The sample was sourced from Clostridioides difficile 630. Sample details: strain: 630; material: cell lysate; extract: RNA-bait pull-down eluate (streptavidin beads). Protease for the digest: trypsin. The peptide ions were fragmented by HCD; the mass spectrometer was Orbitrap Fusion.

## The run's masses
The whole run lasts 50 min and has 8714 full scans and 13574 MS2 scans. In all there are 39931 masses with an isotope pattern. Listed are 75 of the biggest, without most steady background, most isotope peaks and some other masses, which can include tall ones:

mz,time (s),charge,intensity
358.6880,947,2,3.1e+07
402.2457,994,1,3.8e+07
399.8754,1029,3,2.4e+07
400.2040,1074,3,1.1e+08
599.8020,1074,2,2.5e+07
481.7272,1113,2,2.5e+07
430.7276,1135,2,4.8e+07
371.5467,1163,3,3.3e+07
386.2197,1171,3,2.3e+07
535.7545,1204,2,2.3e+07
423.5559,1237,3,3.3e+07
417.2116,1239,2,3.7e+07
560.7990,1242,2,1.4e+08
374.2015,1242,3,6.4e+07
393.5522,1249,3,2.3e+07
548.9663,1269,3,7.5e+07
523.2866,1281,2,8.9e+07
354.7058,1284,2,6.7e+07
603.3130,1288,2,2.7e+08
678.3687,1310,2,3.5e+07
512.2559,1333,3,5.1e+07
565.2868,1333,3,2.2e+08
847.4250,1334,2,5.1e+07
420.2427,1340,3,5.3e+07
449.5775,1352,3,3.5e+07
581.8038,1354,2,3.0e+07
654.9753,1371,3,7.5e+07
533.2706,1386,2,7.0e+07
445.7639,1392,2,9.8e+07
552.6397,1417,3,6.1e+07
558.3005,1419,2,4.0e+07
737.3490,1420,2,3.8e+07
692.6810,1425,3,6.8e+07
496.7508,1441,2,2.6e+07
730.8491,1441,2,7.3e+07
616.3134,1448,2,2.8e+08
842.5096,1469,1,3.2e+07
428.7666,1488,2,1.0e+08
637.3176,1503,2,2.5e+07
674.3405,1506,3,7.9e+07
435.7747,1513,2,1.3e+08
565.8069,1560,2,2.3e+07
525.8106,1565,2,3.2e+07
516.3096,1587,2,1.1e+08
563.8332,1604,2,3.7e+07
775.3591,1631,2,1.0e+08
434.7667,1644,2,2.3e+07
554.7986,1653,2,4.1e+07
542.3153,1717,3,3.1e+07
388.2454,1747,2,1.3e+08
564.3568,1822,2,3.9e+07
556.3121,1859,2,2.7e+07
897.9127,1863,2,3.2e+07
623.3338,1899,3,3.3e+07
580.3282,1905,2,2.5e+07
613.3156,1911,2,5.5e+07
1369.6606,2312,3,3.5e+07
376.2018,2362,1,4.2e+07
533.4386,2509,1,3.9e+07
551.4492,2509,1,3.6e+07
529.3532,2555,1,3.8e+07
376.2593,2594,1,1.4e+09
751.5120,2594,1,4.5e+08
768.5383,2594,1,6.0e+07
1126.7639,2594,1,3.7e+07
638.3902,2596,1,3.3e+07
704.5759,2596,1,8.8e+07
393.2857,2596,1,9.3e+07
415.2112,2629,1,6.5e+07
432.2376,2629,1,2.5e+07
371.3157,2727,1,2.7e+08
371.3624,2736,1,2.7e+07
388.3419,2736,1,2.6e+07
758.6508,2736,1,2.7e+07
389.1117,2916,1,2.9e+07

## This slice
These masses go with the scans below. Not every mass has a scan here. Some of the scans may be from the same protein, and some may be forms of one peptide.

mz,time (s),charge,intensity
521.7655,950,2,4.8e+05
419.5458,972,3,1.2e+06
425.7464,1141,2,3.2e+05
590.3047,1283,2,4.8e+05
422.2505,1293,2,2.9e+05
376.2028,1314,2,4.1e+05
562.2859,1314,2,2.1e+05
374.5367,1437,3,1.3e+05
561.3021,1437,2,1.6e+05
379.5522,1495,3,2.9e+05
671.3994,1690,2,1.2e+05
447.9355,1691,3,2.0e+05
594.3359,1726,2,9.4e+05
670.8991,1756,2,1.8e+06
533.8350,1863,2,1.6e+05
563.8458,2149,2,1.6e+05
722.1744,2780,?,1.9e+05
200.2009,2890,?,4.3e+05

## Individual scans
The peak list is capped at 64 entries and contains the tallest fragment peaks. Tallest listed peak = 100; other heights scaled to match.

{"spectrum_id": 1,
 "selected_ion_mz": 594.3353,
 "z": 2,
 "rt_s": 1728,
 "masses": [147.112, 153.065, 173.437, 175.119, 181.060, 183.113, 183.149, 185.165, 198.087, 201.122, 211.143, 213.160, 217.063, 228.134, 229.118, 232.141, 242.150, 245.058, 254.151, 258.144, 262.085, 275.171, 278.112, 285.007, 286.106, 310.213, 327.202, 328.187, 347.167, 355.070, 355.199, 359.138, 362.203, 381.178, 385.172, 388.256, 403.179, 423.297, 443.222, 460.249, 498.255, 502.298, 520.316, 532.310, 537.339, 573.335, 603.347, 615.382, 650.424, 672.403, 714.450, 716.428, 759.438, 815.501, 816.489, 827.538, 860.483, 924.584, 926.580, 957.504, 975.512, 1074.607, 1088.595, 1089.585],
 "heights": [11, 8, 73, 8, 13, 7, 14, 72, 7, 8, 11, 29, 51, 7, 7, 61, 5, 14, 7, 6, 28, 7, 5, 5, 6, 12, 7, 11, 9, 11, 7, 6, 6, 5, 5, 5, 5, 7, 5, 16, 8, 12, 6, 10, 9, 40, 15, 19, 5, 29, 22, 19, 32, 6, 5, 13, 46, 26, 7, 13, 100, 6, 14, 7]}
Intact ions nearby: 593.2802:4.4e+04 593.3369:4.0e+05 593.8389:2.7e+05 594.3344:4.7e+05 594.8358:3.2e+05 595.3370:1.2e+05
Fragment assignments: y9 975.512 | a2 185.165 | y2 232.141 | y8 860.483 | y5 573.335 | y7 759.438 | b2 213.160 | y6 672.403 | y4 460.249 | y10 1088.595 | y9-H2O 957.504 | b3 328.187 | y3 347.167 | LD-CO internal 201.122 | b5-H2O 498.255 | y1 175.119 | LD internal 229.118 | y4-NH3 443.222
Peptide call: VLDTSVIIDGR
P(correct): 0.99
From: Membrane protein (CD630_00290, Q18CB1)
Probable second peptide in the scan: M(+15.99)NPLVINLQK/2 at m/z 593.34, with y1 147.112 | b2 262.085 | y2 275.171 | b3 359.138 | y3 388.256 | y4 502.298 | y5 615.382 | y6 714.450 | y7 827.538 | y8 924.584

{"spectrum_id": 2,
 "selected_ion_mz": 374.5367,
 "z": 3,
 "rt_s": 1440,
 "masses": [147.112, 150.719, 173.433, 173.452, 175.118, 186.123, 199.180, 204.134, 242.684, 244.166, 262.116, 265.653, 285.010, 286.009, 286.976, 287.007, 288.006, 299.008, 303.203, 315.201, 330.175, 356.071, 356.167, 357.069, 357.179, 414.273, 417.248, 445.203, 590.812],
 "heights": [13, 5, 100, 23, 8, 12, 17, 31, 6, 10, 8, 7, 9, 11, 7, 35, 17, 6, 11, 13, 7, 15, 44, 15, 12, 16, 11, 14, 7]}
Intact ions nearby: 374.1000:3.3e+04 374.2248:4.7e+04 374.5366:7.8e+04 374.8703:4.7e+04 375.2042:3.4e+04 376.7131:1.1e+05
Fragment assignments: y2 204.134 | b4 445.203 | y1 147.112 | y2-H2O 186.123 | y4 417.248 | y3 303.203 | b3 330.175
Peptide call: SKNDLFNVGK
P(correct): 0.99
From: Membrane protein (CD630_00290, Q18CB1)

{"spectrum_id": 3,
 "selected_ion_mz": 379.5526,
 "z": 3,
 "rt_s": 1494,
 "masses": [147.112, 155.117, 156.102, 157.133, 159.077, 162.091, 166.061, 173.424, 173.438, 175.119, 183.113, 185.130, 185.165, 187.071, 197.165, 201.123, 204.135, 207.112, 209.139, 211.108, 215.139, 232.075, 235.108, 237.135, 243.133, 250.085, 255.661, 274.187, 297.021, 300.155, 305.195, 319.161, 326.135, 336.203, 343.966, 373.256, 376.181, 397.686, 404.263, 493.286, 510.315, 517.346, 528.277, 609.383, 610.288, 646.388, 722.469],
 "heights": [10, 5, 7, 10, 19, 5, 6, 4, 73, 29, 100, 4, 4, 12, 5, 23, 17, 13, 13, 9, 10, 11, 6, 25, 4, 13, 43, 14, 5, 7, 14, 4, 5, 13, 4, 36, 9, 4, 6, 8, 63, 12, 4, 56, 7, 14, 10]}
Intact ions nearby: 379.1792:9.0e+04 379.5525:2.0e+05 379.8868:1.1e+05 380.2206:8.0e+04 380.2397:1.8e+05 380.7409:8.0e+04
Fragment assignments: y4 510.315 | y5 609.383 | y4++ 255.661 | y3 373.256 | y1 175.119 | VH internal 237.135 | a2 201.123 | DA-CO internal 159.077 | y5++ 305.195 | y2 274.187 | VHV internal 336.203 | VH-CO internal 209.139 | DA internal 187.071 | AI-CO internal 157.133 | y6 722.469 | b2-H2O 211.108 | y4-NH3 493.286 | DAI internal 300.155 | b3-H2O 326.135 | AI internal 185.130
Peptide call: EVDAIVHVVR
P(correct): 0.99
From: Ribosome-binding ATPase YchF (ychF, Q182Z7)

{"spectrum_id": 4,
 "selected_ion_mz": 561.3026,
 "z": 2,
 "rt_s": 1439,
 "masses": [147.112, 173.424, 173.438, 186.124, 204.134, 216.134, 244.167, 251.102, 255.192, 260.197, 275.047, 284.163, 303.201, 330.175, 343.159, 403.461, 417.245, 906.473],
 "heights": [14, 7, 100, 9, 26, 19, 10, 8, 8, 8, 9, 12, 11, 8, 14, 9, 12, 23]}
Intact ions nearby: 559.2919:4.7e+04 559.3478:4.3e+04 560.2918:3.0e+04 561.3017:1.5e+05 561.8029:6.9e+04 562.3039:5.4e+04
Same neutral mass as scan 2, at another charge and at about the same time. Recurring here: that scan's b3, y1, y2, y3 and y4.
Fragment assignments: y2 204.134 | y8 906.473 | b2 216.134 | NDL internal 343.159 | y1 147.112 | y4 417.245 | y3 303.201 | y2-H2O 186.124 | b3 330.175
Peptide call: SKNDLFNVGK
P(correct): 0.99
From: Membrane protein (CD630_00290, Q18CB1)

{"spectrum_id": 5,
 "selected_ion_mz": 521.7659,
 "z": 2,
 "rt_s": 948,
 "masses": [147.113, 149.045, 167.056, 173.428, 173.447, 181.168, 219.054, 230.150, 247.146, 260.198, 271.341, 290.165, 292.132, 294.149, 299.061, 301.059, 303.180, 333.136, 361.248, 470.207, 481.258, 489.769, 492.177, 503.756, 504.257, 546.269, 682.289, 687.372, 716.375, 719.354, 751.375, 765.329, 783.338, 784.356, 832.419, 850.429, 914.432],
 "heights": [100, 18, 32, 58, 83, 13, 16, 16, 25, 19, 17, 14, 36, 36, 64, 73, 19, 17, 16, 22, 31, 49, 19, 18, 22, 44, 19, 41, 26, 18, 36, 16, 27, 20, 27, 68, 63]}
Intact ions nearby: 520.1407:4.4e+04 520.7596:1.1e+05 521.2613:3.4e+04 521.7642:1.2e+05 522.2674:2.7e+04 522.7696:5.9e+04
Fragment assignments: y1 147.113 | y7-CH4SO 850.429 | y7 914.432 | precursor-CH4SO++ 489.769 | y6-CH4SO 687.372 | y6 751.375 | b7-CH4SO 832.419 | b6 783.338 | y2 260.198 | b5 682.289 | M(+15.99)NET internal 492.177 | b5-NH3++ 333.136 | b6-H2O 765.329 | y3 361.248
Peptide call: KYM(+15.99)NETIK
P(correct): 0.99
From: Membrane protein (CD630_00290, Q18CB1)

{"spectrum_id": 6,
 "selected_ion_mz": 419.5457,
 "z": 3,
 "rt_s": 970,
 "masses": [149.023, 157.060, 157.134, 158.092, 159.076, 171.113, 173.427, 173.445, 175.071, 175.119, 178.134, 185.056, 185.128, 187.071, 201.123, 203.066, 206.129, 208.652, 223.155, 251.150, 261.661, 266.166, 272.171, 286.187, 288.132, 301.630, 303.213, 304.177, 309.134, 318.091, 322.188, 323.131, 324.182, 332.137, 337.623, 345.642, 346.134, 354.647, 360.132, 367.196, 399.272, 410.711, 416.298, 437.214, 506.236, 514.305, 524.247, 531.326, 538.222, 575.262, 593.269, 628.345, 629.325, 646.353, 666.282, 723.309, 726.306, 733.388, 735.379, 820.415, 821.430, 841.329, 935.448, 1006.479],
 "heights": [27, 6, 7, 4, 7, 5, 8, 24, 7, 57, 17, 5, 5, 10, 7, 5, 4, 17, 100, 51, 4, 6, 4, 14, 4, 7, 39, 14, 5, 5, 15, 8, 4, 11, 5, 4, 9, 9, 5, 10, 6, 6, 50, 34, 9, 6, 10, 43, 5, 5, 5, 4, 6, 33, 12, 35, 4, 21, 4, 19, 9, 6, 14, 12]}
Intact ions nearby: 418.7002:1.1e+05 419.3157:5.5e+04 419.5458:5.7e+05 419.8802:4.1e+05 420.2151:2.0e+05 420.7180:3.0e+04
Fragment assignments: a2 223.155 | y1 175.119 | b2 251.150 | y3 416.298 | y4 531.326 | y2 303.213 | b4 437.214 | y5 646.353 | y6 733.388 | y7 820.415 | y3++ 208.652 | b3 322.188 | b3-H2O 304.177 | y8 935.448 | y2-NH3 286.187 | y9 1006.479 | b5 524.247 | y6++ 367.196 | AD internal 187.071 | b5-H2O 506.236 | b7-H2O++ 354.647 | SS internal 175.071 | AD-CO internal 159.076 | IA-CO internal 157.134 | y4++ 266.166 | SS-H2O internal 157.060 | y5-NH3 629.325 | y7++ 410.711 | b8 841.329 | y3-NH3 399.272 | SDD internal 318.091 | b6-H2O 593.269 | DS-H2O internal 185.056 | DS internal 203.066 | IA internal 185.128 | y5-H2O 628.345 | y1-NH3 158.092 | b7 726.306
Peptide call: HIADSSDDLKR
P(correct): 0.99
From: Membrane protein (CD630_00290, Q18CB1)

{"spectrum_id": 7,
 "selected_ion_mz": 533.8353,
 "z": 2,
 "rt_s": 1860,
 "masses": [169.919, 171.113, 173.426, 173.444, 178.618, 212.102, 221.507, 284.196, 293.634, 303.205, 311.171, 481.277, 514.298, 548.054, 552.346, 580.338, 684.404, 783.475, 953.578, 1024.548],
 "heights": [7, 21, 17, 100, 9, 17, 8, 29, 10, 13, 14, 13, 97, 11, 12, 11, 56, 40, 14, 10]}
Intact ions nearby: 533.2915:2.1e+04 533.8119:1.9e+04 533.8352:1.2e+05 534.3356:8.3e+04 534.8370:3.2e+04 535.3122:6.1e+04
Fragment assignments: y5 514.298 | y7 684.404 | y8 783.475 | b3 284.196 | b2 171.113 | PN internal 212.102 | PNV internal 311.171 | y10 953.578 | y3 303.205
Peptide call: LGIVGLPNVGK
P(correct): 0.99
From: Ribosome-binding ATPase YchF (ychF, Q182Z7)

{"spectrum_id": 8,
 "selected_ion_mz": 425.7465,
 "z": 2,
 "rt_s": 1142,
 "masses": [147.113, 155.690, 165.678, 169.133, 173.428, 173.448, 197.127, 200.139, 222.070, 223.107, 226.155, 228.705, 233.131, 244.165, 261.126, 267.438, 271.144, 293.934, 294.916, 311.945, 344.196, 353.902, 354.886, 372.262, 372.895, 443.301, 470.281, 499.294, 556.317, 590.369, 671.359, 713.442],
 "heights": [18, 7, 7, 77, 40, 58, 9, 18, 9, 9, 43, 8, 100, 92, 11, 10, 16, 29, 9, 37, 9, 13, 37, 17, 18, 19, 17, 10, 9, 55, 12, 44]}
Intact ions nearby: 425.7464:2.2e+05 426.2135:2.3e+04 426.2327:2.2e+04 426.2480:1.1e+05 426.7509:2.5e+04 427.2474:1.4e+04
Fragment assignments: a2 233.131 | y2 244.165 | y5 590.369 | y2-H2O 226.155 | y4 443.301 | y1 147.113 | y3 372.262 | b2 261.126 | b3-CH4SO 344.196 | b2-CH4SO 197.127
Peptide call: M(+15.99)IFAKPK
P(correct): 0.99
From: Membrane protein (CD630_00290, Q18CB1)

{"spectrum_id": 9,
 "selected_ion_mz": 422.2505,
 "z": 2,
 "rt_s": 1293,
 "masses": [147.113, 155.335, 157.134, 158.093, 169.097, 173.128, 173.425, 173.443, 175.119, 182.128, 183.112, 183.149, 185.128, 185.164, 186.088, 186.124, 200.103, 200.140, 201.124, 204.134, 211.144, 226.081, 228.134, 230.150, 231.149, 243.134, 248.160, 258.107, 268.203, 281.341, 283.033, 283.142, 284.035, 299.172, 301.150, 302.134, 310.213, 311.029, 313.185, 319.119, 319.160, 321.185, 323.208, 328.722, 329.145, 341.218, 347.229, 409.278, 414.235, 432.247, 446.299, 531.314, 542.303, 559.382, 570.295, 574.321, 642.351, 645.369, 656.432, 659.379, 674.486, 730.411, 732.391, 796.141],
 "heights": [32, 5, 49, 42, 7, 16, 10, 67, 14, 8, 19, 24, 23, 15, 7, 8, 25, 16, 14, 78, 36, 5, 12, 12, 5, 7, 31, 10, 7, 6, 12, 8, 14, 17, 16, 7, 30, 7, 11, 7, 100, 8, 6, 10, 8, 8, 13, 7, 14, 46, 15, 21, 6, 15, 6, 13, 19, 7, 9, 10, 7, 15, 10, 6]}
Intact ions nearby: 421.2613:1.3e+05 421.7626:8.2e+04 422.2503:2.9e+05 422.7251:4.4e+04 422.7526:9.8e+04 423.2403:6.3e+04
Fragment assignments: y3 319.160 | y2 204.134 | a2 157.134 | y4 432.247 | y1 147.113 | b2 185.128 | y5 531.314 | y6-NH3 642.351 | AQV internal 299.172 | y3-H2O 301.150 | y7 730.411 | y4-H2O 414.235 | b3 313.185 | y6 659.379 | QVL internal 341.218 | y2-H2O 186.124 | y3-NH3 302.134
Peptide call: LAQVLN(+0.98)GK
P(correct): 0.99
From: Membrane protein (CD630_00290, Q18CB1)

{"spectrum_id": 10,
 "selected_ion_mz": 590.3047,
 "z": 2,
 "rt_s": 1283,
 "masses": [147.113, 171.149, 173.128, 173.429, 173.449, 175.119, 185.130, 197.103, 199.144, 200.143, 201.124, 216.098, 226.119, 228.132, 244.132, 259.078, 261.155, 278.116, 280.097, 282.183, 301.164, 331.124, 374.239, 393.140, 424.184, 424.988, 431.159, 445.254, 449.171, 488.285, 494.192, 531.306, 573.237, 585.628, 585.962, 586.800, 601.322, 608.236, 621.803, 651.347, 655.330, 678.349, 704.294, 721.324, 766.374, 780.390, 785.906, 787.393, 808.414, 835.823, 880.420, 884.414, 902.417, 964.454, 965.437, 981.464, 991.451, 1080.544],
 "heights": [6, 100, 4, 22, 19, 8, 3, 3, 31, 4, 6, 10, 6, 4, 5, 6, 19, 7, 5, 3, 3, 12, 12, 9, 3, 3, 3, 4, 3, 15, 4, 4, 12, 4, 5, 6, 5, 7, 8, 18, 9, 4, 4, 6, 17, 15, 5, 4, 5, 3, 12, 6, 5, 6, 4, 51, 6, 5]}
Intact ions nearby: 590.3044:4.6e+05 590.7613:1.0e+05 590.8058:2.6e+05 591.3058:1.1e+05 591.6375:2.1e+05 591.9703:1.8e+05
Fragment assignments: a2 171.149 | y8 981.464 | b2 199.144 | y2 261.155 | y5 651.347 | y6 766.374 | y4 488.285 | y3 374.239 | y7 880.420 | TND internal 331.124 | TN internal 216.098 | NDY internal 393.140 | YN internal 278.116 | y1 147.113 | VT internal 201.124 | y2-NH3 244.132 | y9 1080.544 | b8-NH3 902.417 | VT-CO internal 173.128 | TNDY internal 494.192 | NL internal 228.132 | b3-H2O 282.183
Peptide call: VVTNDYNLNK
P(correct): 0.99
From: Membrane protein (CD630_00290, Q18CB1)

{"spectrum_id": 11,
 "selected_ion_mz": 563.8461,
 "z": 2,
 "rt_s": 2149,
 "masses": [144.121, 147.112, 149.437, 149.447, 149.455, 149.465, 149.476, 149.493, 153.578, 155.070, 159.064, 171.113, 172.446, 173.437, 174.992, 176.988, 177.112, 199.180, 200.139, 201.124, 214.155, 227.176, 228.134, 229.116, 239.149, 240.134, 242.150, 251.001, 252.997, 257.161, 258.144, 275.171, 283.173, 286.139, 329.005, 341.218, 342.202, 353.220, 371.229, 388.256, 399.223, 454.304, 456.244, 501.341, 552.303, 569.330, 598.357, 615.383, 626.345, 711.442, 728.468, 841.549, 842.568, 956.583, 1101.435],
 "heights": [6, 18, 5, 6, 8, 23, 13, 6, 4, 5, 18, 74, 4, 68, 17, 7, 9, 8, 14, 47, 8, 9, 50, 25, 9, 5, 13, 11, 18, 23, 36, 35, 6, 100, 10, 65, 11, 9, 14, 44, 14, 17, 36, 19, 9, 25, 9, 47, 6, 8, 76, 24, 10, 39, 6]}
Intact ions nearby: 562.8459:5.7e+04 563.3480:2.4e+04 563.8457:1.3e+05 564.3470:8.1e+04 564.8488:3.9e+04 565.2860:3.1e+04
Fragment assignments: b3 286.139 | y6 728.468 | b2 171.113 | ILN internal 341.218 | LN internal 228.134 | y5 615.383 | y3 388.256 | y8 956.583 | DILN internal 456.244 | a3 258.144 | y2 275.171 | y7 841.549 | y2-H2O 257.161 | y4 501.341 | y1 147.112 | ILNI internal 454.304 | LN-CO internal 200.139 | b4 399.223 | y3-NH3 371.229 | IQ internal 242.150 | LDI internal 342.202 | y5-NH3 598.357 | IL internal 227.176 | IL-CO internal 199.180 | IQ-CO internal 214.155 | y6-NH3 711.442 | b6 626.345
Peptide call: GLDILNIIQK
P(correct): 0.99
From: Membrane protein (CD630_00290, Q18CB1)

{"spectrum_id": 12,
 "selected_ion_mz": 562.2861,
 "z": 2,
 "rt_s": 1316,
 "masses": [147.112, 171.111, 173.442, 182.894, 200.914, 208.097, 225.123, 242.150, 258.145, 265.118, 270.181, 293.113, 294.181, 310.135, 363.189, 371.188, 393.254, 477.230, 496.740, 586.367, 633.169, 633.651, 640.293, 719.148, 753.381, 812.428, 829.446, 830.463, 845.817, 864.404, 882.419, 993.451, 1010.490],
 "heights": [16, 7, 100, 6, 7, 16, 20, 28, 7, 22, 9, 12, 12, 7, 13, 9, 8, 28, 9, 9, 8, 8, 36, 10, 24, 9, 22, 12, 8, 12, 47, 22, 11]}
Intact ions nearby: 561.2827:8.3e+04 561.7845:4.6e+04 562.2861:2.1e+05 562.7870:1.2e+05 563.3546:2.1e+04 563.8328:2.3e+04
Fragment assignments: y7 882.419 | y5 640.293 | y4 477.230 | b2 242.150 | y6 753.381 | y8-NH3 993.451 | b2-NH3 225.123 | y1 147.112 | y3 363.189 | y7-H2O 864.404 | y8 1010.490 | y8-H2O++ 496.740 | b3 371.188 | y2-H2O 258.145
Peptide call: LQELYNSEK
P(correct): 0.99
From: Ribosome-binding ATPase YchF (ychF, Q182Z7)

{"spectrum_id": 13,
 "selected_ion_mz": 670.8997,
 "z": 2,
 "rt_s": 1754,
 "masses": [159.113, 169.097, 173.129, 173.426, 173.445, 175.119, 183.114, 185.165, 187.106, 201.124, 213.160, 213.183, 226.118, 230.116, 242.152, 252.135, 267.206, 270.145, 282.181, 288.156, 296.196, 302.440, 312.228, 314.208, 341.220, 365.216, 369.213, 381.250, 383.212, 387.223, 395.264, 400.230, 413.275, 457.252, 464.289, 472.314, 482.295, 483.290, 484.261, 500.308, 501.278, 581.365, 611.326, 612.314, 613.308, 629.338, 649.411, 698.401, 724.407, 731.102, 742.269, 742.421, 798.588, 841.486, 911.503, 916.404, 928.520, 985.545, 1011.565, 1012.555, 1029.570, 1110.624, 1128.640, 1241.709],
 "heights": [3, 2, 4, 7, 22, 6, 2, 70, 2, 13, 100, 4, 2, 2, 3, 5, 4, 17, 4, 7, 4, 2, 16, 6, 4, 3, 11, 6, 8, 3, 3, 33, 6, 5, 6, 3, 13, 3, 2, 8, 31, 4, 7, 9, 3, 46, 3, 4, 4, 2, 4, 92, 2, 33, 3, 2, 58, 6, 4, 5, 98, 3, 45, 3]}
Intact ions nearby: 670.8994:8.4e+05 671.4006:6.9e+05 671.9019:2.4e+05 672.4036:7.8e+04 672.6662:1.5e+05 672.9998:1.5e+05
Fragment assignments: b2 213.160 | y10 1029.570 | y7 742.421 | a2 185.165 | y9 928.520 | y6 629.338 | y11 1128.640 | y4 400.230 | y8 841.486 | y5 501.278 | TPA internal 270.145 | b3 312.228 | b5-H2O 482.295 | VT internal 201.124 | y6-NH3 612.314 | b5 500.308 | y6-H2O 611.326 | VTS internal 288.156 | y1 175.119 | LVT internal 314.208 | b4 413.275 | TPA-H2O internal 252.135 | VLQ internal 341.220 | y10-H2O 1011.565 | y7-H2O 724.407 | VT-CO internal 173.129 | LVT-H2O internal 296.196 | b6-H2O 581.365 | b4-H2O 395.264 | a5 472.314 | y9-NH3 911.503 | y11-H2O 1110.624 | LQ internal 242.152 | SV-CO internal 159.113 | VTSV internal 387.223 | SV internal 187.106 | VT-H2O internal 183.114 | QT internal 230.116 | PA internal 169.097 | PAG internal 226.118
Peptide call: VLVTSVLQTPAGR
P(correct): 0.99
From: Membrane protein (CD630_00290, Q18CB1)

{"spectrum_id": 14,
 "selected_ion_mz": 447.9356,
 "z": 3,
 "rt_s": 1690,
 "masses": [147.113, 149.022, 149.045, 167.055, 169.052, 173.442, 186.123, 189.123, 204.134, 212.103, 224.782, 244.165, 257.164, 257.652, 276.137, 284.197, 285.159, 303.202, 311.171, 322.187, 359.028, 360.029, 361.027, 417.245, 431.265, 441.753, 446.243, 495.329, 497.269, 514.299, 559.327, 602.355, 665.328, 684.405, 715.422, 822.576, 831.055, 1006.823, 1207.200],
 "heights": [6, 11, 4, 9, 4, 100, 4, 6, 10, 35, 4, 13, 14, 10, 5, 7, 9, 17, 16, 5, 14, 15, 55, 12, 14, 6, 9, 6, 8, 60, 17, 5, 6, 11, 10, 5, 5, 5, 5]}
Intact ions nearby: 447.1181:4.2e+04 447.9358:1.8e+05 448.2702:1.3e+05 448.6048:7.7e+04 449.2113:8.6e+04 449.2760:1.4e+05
Against scan 7, the neutral mass is about 275.13 Da heavier. The peaks in common include scan 7's y3, y5 and y7. Moved by the same mass: that scan's b2 to 446.243 (b4 here), b3 to 559.327 (b5 here).
Fragment assignments: y5 514.299 | b5 559.327 | y3 303.202 | PNV internal 311.171 | y4 417.245 | y7 684.405 | y2 204.134 | b7 715.422 | y5++ 257.652 | b4 446.243 | y5-NH3 497.269 | LGI internal 284.197 | y1 147.113 | b5-CH4SO 495.329 | b2 276.137 | y2-H2O 186.123
Peptide call: M(+15.99)KLGIVGLPNVGK
P(correct): 0.99
From: Ribosome-binding ATPase YchF (ychF, Q182Z7)

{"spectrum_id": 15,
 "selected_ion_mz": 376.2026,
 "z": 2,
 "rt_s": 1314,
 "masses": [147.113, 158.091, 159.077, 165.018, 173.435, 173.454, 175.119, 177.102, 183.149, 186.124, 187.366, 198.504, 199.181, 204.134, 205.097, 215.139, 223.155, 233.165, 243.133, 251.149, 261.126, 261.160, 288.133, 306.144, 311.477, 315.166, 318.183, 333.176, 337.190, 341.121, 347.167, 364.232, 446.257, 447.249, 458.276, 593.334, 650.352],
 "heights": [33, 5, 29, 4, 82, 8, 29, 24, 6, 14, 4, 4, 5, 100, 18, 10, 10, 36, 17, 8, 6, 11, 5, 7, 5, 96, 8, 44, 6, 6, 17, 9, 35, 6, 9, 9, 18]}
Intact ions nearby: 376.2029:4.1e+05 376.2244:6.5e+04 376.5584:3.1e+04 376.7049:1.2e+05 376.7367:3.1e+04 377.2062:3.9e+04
Fragment assignments: y2 204.134 | y3-H2O 315.166 | y3 333.176 | FI-CO internal 233.165 | y4 446.257 | y1 147.113 | b2 159.077 | GF-CO internal 177.102 | GF internal 205.097 | y6 650.352 | IE internal 243.133 | y2-H2O 186.124 | FI internal 261.160 | IE-CO internal 215.139 | y5 593.334 | GFI internal 318.183 | b3 306.144 | b3-H2O 288.133
Peptide call: TGFIEGK
P(correct): 0.99
From: Membrane protein (CD630_00290, Q18CB1)

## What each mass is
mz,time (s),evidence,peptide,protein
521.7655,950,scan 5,KYM(+15.99)NETIK,Membrane protein (Q18CB1)
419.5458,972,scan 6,HIADSSDDLKR,Membrane protein (Q18CB1)
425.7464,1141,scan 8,M(+15.99)IFAKPK,Membrane protein (Q18CB1)
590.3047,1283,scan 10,VVTNDYNLNK,Membrane protein (Q18CB1)
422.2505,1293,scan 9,LAQVLN(+0.98)GK,Membrane protein (Q18CB1)
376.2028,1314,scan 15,TGFIEGK,Membrane protein (Q18CB1)
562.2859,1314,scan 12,LQELYNSEK,ychF
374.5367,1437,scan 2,SKNDLFNVGK,Membrane protein (Q18CB1)
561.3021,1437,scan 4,SKNDLFNVGK,Membrane protein (Q18CB1)
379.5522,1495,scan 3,EVDAIVHVVR,ychF
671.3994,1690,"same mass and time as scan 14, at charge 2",M(+15.99)KLGIVGLPNVGK,ychF
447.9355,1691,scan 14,M(+15.99)KLGIVGLPNVGK,ychF
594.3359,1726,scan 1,VLDTSVIIDGR,Membrane protein (Q18CB1)
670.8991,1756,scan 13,VLVTSVLQTPAGR,Membrane protein (Q18CB1)
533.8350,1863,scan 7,LGIVGLPNVGK,ychF
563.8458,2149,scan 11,GLDILNIIQK,Membrane protein (Q18CB1)
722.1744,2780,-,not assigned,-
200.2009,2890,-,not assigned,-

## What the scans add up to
- Scans 1, 2, 4, 5, 6, 8, 9, 10, 11, 13 and 15: 10 peptides of Membrane protein (CD630_00290, Q18CB1). These scans cover residues 135-144, 172-182, 189-195, 208-218, 224-233, 259-276 and 336-363 of its 364 residues.
- Scans 3, 7, 12 and 14: 4 peptides of Ribosome-binding ATPase YchF (ychF, Q182Z7). These scans cover residues 1-13, 52-60 and 94-103 of its 365 residues.